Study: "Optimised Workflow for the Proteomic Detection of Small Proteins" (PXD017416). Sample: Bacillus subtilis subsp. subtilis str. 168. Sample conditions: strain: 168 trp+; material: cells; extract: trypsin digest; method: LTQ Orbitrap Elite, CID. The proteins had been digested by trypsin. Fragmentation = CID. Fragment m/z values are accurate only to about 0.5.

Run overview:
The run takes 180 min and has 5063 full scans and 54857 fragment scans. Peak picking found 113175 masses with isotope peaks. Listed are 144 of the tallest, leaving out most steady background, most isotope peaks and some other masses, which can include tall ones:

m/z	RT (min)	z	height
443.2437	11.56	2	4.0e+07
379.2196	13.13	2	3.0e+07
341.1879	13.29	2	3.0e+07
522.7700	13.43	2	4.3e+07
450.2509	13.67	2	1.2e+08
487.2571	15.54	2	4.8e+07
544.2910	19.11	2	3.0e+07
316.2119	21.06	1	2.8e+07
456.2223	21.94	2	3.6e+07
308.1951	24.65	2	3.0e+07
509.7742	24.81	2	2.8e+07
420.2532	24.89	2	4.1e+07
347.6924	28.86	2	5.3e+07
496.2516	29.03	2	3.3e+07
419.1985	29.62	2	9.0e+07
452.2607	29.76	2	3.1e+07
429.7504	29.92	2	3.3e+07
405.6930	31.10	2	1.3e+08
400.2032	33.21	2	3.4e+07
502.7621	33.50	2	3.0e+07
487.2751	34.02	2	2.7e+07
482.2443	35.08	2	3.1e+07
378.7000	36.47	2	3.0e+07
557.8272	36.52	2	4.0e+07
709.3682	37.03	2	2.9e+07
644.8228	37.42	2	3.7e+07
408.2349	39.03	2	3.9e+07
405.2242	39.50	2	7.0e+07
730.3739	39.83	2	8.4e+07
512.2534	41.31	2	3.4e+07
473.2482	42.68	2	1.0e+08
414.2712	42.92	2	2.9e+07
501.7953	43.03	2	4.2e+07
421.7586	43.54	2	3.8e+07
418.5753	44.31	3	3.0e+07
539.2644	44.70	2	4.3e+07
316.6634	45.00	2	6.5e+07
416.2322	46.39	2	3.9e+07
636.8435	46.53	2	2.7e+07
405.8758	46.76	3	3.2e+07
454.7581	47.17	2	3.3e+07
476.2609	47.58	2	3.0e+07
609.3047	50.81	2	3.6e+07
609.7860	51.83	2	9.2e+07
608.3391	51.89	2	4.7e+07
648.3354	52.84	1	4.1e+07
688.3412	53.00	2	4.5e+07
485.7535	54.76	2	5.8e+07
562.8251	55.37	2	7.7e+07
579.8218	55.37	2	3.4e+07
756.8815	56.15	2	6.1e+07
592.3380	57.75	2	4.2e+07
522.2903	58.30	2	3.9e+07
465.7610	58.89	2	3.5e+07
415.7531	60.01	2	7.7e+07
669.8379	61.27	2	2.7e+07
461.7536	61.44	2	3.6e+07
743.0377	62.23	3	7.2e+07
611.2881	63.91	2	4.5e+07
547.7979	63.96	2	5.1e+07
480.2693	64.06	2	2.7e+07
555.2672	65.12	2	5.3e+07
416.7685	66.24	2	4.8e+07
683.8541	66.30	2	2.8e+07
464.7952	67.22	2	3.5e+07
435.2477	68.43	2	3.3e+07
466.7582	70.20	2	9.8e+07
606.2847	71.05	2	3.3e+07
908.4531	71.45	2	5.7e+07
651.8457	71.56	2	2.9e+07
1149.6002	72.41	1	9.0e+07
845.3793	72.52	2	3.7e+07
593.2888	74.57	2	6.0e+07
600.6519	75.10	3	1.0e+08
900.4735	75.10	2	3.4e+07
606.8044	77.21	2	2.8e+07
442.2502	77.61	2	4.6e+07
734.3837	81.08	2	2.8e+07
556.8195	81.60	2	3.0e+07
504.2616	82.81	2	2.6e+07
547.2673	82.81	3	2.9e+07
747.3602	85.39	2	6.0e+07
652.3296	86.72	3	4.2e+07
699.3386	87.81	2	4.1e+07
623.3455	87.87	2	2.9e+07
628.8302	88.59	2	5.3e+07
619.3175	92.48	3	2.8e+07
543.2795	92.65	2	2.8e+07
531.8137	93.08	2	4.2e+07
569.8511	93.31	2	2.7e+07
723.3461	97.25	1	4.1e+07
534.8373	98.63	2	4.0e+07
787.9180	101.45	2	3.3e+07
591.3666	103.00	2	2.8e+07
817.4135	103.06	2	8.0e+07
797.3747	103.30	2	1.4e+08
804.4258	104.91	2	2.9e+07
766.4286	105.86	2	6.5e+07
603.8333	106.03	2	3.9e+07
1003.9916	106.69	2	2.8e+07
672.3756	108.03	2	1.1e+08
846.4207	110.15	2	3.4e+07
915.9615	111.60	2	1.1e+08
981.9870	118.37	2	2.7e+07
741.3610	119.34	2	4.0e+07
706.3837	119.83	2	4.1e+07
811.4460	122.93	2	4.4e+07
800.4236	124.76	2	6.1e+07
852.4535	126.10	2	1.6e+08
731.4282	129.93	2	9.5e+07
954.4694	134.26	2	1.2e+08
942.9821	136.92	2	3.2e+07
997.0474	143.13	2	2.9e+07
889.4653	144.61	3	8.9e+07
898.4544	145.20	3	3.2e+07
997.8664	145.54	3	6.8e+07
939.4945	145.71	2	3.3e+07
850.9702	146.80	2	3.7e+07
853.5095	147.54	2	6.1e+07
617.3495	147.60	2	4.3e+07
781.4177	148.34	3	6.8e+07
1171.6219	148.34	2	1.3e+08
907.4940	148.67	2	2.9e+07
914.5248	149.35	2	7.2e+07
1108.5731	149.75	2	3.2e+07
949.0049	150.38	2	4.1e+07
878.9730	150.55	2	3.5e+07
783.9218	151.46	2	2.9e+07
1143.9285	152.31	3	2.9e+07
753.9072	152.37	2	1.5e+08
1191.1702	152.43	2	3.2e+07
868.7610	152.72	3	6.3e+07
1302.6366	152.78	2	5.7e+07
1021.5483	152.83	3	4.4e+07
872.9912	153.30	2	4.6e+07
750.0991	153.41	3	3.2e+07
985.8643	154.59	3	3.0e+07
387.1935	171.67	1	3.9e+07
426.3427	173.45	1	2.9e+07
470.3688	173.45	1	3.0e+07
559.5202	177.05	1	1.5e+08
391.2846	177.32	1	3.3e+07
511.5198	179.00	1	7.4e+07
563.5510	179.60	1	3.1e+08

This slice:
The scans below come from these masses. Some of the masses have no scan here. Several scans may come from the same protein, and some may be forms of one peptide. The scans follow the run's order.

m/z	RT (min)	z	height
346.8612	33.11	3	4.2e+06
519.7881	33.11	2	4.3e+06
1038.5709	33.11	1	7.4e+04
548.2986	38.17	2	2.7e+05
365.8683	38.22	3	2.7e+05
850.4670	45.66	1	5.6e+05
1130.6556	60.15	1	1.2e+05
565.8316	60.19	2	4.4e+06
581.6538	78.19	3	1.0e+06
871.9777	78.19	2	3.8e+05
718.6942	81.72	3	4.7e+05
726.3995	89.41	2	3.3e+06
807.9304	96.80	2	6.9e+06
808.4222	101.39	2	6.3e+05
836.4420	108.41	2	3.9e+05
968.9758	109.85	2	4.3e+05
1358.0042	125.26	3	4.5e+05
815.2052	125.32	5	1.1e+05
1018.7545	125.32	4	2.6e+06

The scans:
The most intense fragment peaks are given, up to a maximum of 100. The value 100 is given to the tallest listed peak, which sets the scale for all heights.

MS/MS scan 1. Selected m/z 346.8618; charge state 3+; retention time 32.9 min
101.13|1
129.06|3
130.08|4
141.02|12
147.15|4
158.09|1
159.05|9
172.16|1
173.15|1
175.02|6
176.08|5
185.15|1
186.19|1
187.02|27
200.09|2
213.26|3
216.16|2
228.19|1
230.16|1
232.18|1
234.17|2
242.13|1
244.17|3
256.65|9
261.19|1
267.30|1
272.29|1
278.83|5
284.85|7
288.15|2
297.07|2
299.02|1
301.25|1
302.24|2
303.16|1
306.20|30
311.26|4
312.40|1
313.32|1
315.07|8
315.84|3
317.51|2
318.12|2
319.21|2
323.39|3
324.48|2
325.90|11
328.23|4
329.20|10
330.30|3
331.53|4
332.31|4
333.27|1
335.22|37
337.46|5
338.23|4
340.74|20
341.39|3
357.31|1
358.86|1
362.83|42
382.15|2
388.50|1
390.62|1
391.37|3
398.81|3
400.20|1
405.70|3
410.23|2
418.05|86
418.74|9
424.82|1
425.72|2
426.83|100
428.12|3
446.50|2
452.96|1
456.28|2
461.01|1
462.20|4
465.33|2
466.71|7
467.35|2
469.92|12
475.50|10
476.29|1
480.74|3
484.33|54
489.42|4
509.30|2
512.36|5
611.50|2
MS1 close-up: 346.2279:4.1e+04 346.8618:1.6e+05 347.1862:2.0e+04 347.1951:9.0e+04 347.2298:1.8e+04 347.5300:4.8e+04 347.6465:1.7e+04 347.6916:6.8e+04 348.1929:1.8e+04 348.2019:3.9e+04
Peaks accounted for: 159.05 = a2; 175.02 = y1; 187.02 = b2; 256.65 = y4++; 288.15 = y2; 306.20 = y5++; 315.07 = b3; 362.83 = y6++; 426.83 = y7++; 428.12 = b4; 475.50 = y8-H2O++; 484.33 = y8++; 512.36 = y4
Shortlist:
  ADQLVSHLR, confident

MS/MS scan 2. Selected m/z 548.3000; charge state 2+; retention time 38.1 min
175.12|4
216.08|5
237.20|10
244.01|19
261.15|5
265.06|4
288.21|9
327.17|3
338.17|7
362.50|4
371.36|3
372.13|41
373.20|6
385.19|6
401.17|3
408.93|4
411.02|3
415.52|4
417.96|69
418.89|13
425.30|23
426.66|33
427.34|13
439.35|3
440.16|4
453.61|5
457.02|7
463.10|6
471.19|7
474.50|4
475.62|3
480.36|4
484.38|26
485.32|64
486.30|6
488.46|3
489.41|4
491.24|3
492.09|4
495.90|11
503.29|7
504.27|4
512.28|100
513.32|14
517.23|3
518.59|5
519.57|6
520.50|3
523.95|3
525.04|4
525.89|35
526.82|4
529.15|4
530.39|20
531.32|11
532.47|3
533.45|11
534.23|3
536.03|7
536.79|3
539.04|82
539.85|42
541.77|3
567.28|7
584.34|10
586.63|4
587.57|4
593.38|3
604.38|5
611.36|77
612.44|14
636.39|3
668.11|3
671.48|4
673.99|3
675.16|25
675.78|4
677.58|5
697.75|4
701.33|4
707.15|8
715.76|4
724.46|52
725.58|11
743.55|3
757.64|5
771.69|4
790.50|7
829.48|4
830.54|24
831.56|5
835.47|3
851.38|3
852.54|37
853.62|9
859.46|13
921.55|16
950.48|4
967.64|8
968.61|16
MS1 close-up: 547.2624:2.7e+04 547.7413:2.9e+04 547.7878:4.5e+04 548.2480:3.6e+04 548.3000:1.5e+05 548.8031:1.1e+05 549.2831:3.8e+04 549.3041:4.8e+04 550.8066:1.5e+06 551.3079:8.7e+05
Compared with scan 1, the neutral mass is about 57.02 Da heavier. Recurring here: that scan's y1, y2, y4, y7++ and y8++. Moved by the same mass: scan 1's b2 to 244.01, b3 to 372.13, b4 to 485.32.
Peaks accounted for: 175.12 = y1; 216.08 = a2; 244.01 = b2; 288.21 = y2; 372.13 = b3; 373.20 = b3 M+1; 425.30 = y3; 426.66 = y7++; 484.38 = y8++; 485.32 = b4; 486.30 = b4 M+1; 512.28 = y4; 513.32 = y4 M+1; 539.04 = p-H2O++; 567.28 = b5-NH3; 584.34 = b5; 593.38 = y5-H2O; 611.36 = y5; 612.44 = y5 M+1; 724.46 = y6; 725.58 = y6 M+1; 790.50 = b7-H2O; 835.47 = y7-NH3; 852.54 = y7; 853.62 = y7 M+1; 921.55 = b8; 950.48 = y8-NH3; 967.64 = y8
Shortlist:
  [+57.0215]-ADQLVSHLR, fairly confident

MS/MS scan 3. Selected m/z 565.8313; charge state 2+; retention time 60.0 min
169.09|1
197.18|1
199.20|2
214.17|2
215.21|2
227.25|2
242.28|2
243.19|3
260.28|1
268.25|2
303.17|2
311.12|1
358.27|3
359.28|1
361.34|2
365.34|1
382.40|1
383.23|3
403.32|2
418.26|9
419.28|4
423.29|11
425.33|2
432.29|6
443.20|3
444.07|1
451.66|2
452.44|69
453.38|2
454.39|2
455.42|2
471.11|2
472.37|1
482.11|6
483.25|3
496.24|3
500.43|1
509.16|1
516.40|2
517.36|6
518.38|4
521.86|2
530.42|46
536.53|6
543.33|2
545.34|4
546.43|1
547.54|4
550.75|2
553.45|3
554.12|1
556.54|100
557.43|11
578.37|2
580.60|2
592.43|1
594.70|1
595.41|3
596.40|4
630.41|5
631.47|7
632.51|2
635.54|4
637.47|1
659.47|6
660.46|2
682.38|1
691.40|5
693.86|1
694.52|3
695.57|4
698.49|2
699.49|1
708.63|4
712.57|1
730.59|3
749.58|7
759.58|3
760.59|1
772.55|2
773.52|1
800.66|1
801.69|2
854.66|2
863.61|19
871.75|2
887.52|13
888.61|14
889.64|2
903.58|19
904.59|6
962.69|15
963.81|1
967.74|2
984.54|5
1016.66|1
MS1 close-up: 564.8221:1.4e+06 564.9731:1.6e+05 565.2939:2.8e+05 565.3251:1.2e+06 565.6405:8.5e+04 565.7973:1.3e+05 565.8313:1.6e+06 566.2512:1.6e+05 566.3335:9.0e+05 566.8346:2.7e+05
Peaks accounted for: 243.19 = y2-NH3; 423.29 = y3; 496.24 = b5; 530.42 = y9++; 536.53 = y4; 556.54 = p-H2O++; 595.41 = b6; 635.54 = y5; 691.40 = b7-NH3; 708.63 = b7; 749.58 = y6; 863.61 = y7; 962.69 = y8; 963.81 = y8 M+1; 984.54 = b9
Shortlist:
  APVNNVIYIK, confident

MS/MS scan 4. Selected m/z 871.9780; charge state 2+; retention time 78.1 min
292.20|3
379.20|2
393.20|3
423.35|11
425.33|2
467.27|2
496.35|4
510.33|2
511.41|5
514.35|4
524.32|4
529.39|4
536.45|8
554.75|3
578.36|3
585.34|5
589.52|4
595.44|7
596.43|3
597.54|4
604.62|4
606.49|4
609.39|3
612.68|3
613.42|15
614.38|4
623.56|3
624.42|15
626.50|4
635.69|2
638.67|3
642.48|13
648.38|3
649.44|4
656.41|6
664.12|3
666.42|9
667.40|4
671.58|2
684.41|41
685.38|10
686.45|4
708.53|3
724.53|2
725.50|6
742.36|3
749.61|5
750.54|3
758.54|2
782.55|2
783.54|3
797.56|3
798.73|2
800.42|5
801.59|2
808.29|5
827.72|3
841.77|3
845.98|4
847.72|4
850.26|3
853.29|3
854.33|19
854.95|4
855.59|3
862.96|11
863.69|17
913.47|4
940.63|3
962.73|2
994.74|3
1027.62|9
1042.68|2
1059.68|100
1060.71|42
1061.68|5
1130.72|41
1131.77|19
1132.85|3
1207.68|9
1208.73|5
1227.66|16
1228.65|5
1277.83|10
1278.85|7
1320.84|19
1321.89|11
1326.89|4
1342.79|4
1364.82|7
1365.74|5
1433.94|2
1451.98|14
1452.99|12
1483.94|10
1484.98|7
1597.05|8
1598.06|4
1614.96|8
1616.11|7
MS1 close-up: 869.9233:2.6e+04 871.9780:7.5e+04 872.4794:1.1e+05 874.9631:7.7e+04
Compared with scan 3, the neutral mass is about 612.29 Da heavier. Shared peaks include scan 3's y3, y4, y6 and y8. Shifted by that mass: scan 3's b6 to 1207.68 (b11 here), b7 to 1320.84 (b12 here).
Peaks accounted for: 292.20 = b2; 423.35 = y3; 536.45 = y4; 585.34 = a5; 595.44 = b5-H2O; 613.42 = b5; 614.38 = b5 M+1; 656.41 = a6; 666.42 = b6-H2O; 684.41 = b6; 685.38 = b6 M+1; 749.61 = y6; 750.54 = y6 M+1; 862.96 = p-H2O++; 962.73 = y8; 994.74 = b9; 1042.68 = y9-NH3; 1059.68 = y9; 1060.71 = y9 M+1; 1130.72 = y10; 1131.77 = y10 M+1; 1207.68 = b11; 1208.73 = b11 M+1; 1277.83 = y11; 1278.85 = y11 M+1; 1320.84 = b12; 1321.89 = b12 M+1; 1364.82 = y12; 1365.74 = y12 M+1; 1433.94 = y13-H2O; 1451.98 = y13; 1452.99 = y13 M+1; 1483.94 = b13; 1484.98 = b13 M+1; 1614.96 = y14; 1616.11 = y14 M+1
Shortlist:
  KYSSFAPVNNVIYIK, confident

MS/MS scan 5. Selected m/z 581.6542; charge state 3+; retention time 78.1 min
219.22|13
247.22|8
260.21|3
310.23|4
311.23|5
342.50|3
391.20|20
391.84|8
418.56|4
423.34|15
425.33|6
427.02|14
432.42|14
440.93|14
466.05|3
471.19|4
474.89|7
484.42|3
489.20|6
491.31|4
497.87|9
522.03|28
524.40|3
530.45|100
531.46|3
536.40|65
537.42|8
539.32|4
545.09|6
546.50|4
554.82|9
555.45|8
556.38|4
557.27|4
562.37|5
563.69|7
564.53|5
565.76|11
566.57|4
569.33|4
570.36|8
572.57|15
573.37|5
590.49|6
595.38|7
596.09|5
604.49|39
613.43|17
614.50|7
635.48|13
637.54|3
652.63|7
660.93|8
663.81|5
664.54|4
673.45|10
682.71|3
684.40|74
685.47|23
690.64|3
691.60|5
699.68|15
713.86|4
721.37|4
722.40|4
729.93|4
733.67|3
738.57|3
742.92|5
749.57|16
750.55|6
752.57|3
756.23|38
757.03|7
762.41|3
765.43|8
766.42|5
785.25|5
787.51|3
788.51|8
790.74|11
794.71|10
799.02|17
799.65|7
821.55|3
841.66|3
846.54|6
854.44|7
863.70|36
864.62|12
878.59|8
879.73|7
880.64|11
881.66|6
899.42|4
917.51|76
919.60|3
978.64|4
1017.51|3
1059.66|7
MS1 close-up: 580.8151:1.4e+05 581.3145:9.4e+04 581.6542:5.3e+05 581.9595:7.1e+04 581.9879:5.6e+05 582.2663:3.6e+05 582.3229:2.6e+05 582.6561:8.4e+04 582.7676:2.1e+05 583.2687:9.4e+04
Same neutral mass as scan 4, at another charge and at about the same time. Shared peaks include scan 4's b5, b6, y3, y4, y6 and y9.
Peaks accounted for: 260.21 = y2; 391.20 = b7++; 423.34 = y3; 440.93 = b8++; 497.87 = b9++; 530.45 = y9++; 536.40 = y4; 537.42 = y4 M+1; 554.82 = b10++; 565.76 = y10++; 604.49 = b11++; 613.43 = b5; 614.50 = b5 M+1; 635.48 = y5; 660.93 = b12++; 684.40 = b6; 685.47 = b6 M+1; 749.57 = y6; 750.55 = y6 M+1; 799.02 = b14++ or y14-H2O++; 863.70 = y7; 864.62 = y7 M+1; 880.64 = b8; 881.66 = b8 M+1; 1059.66 = y9
Shortlist:
  KYSSFAPVNNVIYIK, confident

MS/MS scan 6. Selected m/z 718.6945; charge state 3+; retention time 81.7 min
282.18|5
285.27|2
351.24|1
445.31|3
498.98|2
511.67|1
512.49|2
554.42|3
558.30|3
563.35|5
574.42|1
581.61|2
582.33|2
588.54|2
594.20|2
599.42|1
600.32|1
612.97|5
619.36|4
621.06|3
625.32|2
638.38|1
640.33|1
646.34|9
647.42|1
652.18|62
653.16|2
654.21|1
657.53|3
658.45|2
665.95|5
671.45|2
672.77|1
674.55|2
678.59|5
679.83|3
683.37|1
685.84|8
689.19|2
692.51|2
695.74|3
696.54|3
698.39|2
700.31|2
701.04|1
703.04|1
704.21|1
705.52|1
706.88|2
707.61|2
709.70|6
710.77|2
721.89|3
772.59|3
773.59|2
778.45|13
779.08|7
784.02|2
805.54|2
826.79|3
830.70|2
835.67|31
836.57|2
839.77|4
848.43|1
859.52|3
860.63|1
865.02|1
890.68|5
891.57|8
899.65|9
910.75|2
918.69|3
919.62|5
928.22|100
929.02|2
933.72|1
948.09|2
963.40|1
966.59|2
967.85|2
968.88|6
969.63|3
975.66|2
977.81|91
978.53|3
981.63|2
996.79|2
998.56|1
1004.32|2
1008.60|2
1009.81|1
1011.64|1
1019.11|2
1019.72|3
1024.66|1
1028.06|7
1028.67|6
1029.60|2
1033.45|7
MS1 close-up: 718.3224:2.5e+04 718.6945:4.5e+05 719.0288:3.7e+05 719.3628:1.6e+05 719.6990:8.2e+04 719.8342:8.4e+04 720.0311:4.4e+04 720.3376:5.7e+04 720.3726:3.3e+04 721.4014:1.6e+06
Peaks accounted for: 282.18 = b3-H2O; 445.31 = y4; 558.30 = y5; 563.35 = y10++; 621.06 = y11++; 646.34 = y18-H2O+++ or y18-NH3+++; 652.18 = y18+++; 657.53 = y6; 685.84 = y19+++; 721.89 = y13++; 772.59 = y7; 778.45 = y14++; 835.67 = y15++; 859.52 = y8; 860.63 = y8 M+1; 899.65 = y16++; 928.22 = y17++; 977.81 = y18++; 978.53 = y9-H2O; 1028.06 = y19++
Shortlist:
  VTVGQNLSDDEHSDVLGQLK, confident

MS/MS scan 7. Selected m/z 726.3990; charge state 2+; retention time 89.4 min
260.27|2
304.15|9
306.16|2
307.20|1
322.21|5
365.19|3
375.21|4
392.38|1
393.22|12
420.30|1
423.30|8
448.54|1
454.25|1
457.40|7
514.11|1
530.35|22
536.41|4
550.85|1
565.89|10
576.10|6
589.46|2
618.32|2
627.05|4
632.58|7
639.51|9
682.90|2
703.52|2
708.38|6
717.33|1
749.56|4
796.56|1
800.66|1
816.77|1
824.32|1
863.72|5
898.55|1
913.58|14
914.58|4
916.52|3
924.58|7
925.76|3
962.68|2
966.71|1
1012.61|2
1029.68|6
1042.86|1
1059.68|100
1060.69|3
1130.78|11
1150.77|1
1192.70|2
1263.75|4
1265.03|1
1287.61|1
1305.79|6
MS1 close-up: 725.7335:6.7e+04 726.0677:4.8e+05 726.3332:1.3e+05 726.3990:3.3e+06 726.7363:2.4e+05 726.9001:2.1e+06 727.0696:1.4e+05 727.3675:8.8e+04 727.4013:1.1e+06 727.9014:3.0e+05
Relative to scan 5, this peptide measures about 291.16 Da lighter. The peaks in common include scan 5's y2, y3, y4, y6, y9, y9++ and y10++. Shifted by that mass: that scan's b5 to 322.21 (b3 here), b6 to 393.22 (b4 here), b8 to 589.46 (b6 here).
Peaks accounted for: 260.27 = y2; 304.15 = b3-H2O; 322.21 = b3; 365.19 = a4; 375.21 = b4-H2O; 393.22 = b4; 423.30 = y3; 530.35 = y9++; 536.41 = y4; 565.89 = y10++; 589.46 = b6; 639.51 = y11++; 682.90 = y12++; 749.56 = y6; 898.55 = b9-H2O; 916.52 = b9; 1012.61 = b10-NH3; 1029.68 = b10; 1059.68 = y9; 1060.69 = y9 M+1; 1130.78 = y10; 1192.70 = b11; 1305.79 = b12
Shortlist:
  SSFAPVNNVIYIK, confident

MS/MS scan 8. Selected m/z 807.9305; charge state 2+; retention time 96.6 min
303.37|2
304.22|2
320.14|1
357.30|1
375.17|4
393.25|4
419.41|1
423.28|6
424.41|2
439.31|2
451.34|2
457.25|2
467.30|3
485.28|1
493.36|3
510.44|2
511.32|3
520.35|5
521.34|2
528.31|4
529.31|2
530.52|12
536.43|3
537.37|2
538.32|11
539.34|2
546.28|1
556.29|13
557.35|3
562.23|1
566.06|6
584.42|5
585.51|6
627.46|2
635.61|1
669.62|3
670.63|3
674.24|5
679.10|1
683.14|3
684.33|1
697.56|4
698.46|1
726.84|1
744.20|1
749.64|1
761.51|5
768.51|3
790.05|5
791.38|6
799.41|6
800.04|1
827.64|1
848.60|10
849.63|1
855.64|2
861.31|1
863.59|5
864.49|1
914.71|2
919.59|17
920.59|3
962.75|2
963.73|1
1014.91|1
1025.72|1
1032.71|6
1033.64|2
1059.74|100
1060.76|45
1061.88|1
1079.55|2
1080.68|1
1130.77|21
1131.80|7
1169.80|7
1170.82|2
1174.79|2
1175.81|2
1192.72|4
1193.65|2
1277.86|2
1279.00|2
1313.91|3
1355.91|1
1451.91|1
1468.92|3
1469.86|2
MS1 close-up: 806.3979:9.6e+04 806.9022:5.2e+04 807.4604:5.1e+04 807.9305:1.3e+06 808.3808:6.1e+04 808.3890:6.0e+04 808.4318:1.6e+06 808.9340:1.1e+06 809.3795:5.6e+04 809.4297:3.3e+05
Relative to scan 5, the neutral mass is about 128.09 Da lighter. The peaks in common include that scan's y3, y4, y7, y9, y9++ and y10++. Moved by the same mass: scan 5's b6 to 556.29 (b5 here).
Peaks accounted for: 423.28 = y3; 424.41 = y3 M+1; 467.30 = b4-H2O; 528.31 = a5; 530.52 = y9++; 536.43 = y4; 538.32 = b5-H2O; 539.34 = b5-H2O M+1; 556.29 = b5; 557.35 = b5 M+1; 566.06 = y10++; 683.14 = y12++; 848.60 = b8-H2O; 849.63 = b8-H2O M+1; 863.59 = y7; 864.49 = y7 M+1; 1059.74 = y9; 1060.76 = y9 M+1; 1130.77 = y10; 1131.80 = y10 M+1; 1192.72 = b11; 1193.65 = b11 M+1; 1277.86 = y11; 1279.00 = y11 M+1; 1468.92 = b13; 1469.86 = b13 M+1
Shortlist:
  YSSFAPVNNVIYIK, confident

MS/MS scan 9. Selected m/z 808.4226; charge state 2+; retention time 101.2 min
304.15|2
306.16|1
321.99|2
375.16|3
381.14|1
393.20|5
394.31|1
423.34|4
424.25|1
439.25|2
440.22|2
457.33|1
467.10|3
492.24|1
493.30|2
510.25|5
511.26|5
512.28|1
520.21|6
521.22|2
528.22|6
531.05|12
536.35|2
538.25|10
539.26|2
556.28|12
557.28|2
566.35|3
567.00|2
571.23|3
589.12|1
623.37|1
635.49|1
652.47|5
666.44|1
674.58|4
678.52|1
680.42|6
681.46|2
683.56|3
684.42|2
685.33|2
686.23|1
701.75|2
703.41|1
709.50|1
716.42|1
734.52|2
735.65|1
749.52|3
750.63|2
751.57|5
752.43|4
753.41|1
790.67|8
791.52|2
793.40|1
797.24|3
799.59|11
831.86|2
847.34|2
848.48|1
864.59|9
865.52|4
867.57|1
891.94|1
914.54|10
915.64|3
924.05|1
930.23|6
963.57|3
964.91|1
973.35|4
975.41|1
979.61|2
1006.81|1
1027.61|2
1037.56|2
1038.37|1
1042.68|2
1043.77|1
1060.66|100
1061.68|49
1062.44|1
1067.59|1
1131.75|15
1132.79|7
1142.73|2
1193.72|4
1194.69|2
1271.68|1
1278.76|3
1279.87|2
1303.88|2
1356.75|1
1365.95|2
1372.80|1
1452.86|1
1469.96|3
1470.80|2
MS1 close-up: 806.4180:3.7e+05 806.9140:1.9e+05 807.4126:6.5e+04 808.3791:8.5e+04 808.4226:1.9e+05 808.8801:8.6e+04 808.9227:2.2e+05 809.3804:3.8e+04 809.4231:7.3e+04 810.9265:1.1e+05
Against scan 8, the neutral mass is about 0.98 Da heavier. Recurring here: that scan's b5, y3, y4, y10++ and y12++.
Peaks accounted for: 423.34 = y3; 424.25 = y3 M+1; 528.22 = a5; 531.05 = y9++; 536.35 = y4; 538.25 = b5-H2O; 539.26 = b5-H2O M+1; 556.28 = b5; 557.28 = b5 M+1; 566.35 = y10++; 683.56 = y12++; 734.52 = b7-H2O; 735.65 = b7-H2O M+1; 749.52 = y6; 750.63 = y6 M+1; 752.43 = b7; 753.41 = b7 M+1; 799.59 = p-H2O++; 864.59 = y7; 865.52 = y7 M+1; 1060.66 = y9; 1061.68 = y9 M+1; 1131.75 = y10; 1132.79 = y10 M+1; 1193.72 = b11; 1194.69 = b11 M+1; 1278.76 = y11; 1279.87 = y11 M+1
Shortlist:
  YSSFAPVN[+0.9840]NVIYIK, tentative
  YSSFAPVNN[+0.9840]VIYIK, doubtful
The fragments leave the site open.

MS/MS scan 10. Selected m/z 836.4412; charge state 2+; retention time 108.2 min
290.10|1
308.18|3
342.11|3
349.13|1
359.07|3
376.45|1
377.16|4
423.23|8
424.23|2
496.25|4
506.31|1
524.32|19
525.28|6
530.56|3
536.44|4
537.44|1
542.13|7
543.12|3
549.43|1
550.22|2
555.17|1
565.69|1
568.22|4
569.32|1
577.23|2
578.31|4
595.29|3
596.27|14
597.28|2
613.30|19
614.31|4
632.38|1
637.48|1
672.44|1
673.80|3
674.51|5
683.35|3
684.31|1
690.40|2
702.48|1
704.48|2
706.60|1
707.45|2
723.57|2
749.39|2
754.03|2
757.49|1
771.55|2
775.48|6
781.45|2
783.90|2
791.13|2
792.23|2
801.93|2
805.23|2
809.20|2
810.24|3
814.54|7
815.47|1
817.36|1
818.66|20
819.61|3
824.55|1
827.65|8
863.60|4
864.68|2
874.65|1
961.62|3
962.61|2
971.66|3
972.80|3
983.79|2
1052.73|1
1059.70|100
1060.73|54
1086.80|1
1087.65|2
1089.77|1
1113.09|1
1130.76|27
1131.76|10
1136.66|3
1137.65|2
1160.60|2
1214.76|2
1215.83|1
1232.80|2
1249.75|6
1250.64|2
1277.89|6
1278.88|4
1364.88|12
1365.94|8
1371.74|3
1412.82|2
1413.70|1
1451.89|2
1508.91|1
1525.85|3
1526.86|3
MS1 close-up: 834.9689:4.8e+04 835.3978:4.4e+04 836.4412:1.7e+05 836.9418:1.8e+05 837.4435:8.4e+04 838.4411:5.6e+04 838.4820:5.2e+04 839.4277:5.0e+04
Compared with scan 8, the neutral mass is about 57.02 Da heavier. Recurring here: scan 8's y3, y4, y7, y9, y9++, y10 and y11. Moved by the same mass: scan 8's b5 to 613.30, b11 to 1249.75, b13 to 1525.85.
Peaks accounted for: 308.18 = b2; 377.16 = b3-H2O; 423.23 = y3; 424.23 = y3 M+1; 524.32 = b4-H2O; 530.56 = y9++; 536.44 = y4; 537.44 = y4 M+1; 595.29 = b5-H2O; 596.27 = b5-NH3; 597.28 = b5-NH3 M+1; 613.30 = b5; 614.31 = b5 M+1; 827.65 = p-H2O++; 863.60 = y7; 864.68 = y7 M+1; 1059.70 = y9; 1060.73 = y9 M+1; 1130.76 = y10; 1131.76 = y10 M+1; 1136.66 = b10; 1137.65 = b10 M+1; 1249.75 = b11; 1250.64 = b11 M+1; 1277.89 = y11; 1278.88 = y11 M+1; 1364.88 = y12; 1365.94 = y12 M+1; 1525.85 = b13; 1526.86 = b13 M+1
Shortlist:
  [+57.0215]-YSSFAPVNNVIYIK, leaning

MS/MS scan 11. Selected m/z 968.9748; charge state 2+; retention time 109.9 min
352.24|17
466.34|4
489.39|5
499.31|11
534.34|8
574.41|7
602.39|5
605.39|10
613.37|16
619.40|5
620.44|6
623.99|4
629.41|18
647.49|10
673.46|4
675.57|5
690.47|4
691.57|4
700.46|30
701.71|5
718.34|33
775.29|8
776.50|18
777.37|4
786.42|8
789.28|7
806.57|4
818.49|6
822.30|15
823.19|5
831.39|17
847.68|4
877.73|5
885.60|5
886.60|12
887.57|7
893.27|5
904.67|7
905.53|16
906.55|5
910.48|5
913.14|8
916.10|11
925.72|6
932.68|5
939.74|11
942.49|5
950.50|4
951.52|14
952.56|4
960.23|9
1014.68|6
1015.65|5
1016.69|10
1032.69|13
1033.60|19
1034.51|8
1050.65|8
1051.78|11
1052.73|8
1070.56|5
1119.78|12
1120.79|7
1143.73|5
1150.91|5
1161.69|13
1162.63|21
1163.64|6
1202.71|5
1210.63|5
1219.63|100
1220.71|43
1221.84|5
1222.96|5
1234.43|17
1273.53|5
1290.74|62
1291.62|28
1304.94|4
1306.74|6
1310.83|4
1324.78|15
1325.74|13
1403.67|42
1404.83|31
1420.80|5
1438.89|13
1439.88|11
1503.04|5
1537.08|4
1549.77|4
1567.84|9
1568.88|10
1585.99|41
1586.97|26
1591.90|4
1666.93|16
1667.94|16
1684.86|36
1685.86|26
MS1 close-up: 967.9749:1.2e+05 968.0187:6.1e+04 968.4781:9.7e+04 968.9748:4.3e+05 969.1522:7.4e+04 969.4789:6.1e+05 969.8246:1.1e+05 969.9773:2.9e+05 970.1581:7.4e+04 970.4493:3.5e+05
Peaks accounted for: 352.24 = y3; 499.31 = y4; 534.34 = b5; 613.37 = y5; 619.40 = a6; 629.41 = b6-H2O; 647.49 = b6; 690.47 = a7; 700.46 = b7-H2O; 718.34 = b7; 776.50 = y6; 777.37 = y6 M+1; 886.60 = b9-H2O; 904.67 = b9; 905.53 = y7; 906.55 = y7 M+1; 960.23 = p-H2O++; 1014.68 = b10-H2O; 1032.69 = b10; 1033.60 = y8; 1034.51 = y8 M+1; 1143.73 = b11-H2O; 1161.69 = b11; 1162.63 = y9; 1163.64 = y9 M+1; 1202.71 = y10-NH3; 1219.63 = y10; 1220.71 = y10 M+1; 1290.74 = y11; 1291.62 = y11 M+1; 1306.74 = b12-H2O; 1324.78 = b12; 1325.74 = b12 M+1; 1403.67 = y12; 1404.83 = y12 M+1; 1420.80 = b13-H2O; 1438.89 = b13; 1439.88 = b13 M+1; 1567.84 = b14-H2O; 1568.88 = b14-NH3; 1585.99 = b14; 1586.97 = b14 M+1; 1666.93 = b15-H2O; 1684.86 = b15; 1685.86 = b15 M+1
Shortlist:
  LYTGVLAGEQEYNFVPH, confident

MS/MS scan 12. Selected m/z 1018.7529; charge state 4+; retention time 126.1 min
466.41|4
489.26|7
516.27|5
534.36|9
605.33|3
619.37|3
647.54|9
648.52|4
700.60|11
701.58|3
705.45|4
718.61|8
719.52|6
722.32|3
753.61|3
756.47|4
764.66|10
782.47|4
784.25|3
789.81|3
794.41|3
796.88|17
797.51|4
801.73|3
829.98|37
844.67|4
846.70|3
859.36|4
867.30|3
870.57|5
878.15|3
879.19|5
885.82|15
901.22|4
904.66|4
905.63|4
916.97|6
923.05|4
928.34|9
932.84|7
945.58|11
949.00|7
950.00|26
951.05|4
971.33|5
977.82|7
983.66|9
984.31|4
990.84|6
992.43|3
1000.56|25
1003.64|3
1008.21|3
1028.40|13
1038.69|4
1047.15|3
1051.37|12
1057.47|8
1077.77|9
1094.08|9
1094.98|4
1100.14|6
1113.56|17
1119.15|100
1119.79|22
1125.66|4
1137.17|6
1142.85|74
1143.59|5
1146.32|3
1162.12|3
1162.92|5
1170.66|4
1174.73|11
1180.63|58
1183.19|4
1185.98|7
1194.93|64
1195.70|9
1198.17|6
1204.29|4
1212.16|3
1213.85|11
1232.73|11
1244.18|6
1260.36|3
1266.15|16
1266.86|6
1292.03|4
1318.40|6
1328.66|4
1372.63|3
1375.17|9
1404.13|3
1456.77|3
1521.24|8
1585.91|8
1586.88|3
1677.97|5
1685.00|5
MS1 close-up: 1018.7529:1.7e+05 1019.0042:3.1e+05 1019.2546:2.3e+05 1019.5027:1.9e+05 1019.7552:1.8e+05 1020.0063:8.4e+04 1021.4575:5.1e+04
Relative to scan 6, the neutral mass is about 1917.92 Da heavier. Recurring here: scan 6's y8, y17++ and y19++.
Peaks accounted for: 516.27 = b5-H2O; 534.36 = b5; 647.54 = b6; 648.52 = b6 M+1; 764.66 = y21+++; 796.88 = y22+++; 829.98 = y23+++; 859.36 = y8; 928.34 = y17++; 1000.56 = b18-H2O++; 1028.40 = y19++; 1077.77 = y20++; 1094.08 = y29-H2O+++; 1119.15 = y30+++; 1125.66 = y10; 1142.85 = y31+++; 1143.59 = b11-H2O; 1180.63 = y32+++; 1194.93 = y22++; 1244.18 = y23++; 1375.17 = y25++; 1677.97 = y30++
Shortlist:
  LYTGVLAGEQEYNFVPHVTVGQNLSDDEHSDVLGQLK, confident

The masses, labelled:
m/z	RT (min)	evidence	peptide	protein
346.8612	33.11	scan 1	ADQLVSHLR	yjcG
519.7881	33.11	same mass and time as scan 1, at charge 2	ADQLVSHLR	yjcG
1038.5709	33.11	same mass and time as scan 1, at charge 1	ADQLVSHLR	yjcG
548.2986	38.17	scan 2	[+57.0215]-ADQLVSHLR	yjcG
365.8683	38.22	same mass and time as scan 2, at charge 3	[+57.0215]-ADQLVSHLR	yjcG
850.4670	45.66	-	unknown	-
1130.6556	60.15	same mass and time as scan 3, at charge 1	APVNNVIYIK	yjcG
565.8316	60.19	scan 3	APVNNVIYIK	yjcG
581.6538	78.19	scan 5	KYSSFAPVNNVIYIK	yjcG
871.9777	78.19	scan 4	KYSSFAPVNNVIYIK	yjcG
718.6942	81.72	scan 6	VTVGQNLSDDEHSDVLGQLK	yjcG
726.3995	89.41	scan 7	SSFAPVNNVIYIK	yjcG
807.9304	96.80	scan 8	YSSFAPVNNVIYIK	yjcG
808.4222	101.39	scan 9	YSSFAPVN[+0.9840]NVIYIK (site uncertain)	yjcG
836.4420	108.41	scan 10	[+57.0215]-YSSFAPVNNVIYIK (uncertain)	yjcG, if the peptide is right
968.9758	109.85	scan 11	LYTGVLAGEQEYNFVPH	yjcG
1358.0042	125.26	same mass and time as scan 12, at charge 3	LYTGVLAGEQEYNFVPHVTVGQNLSDDEHSDVLGQLK	yjcG
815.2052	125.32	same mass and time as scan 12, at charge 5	LYTGVLAGEQEYNFVPHVTVGQNLSDDEHSDVLGQLK	yjcG
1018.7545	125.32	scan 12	LYTGVLAGEQEYNFVPHVTVGQNLSDDEHSDVLGQLK	yjcG

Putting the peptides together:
- Scans 1, 2, 3, 4, 5, 6, 7, 8, 9, 11 and 12: 8 peptides of Putative phosphoesterase YjcG (yjcG, O31629). These scans cover residues 48-56, 71-85 and 99-135 of its 171 residues. Scan 10 may belong here too.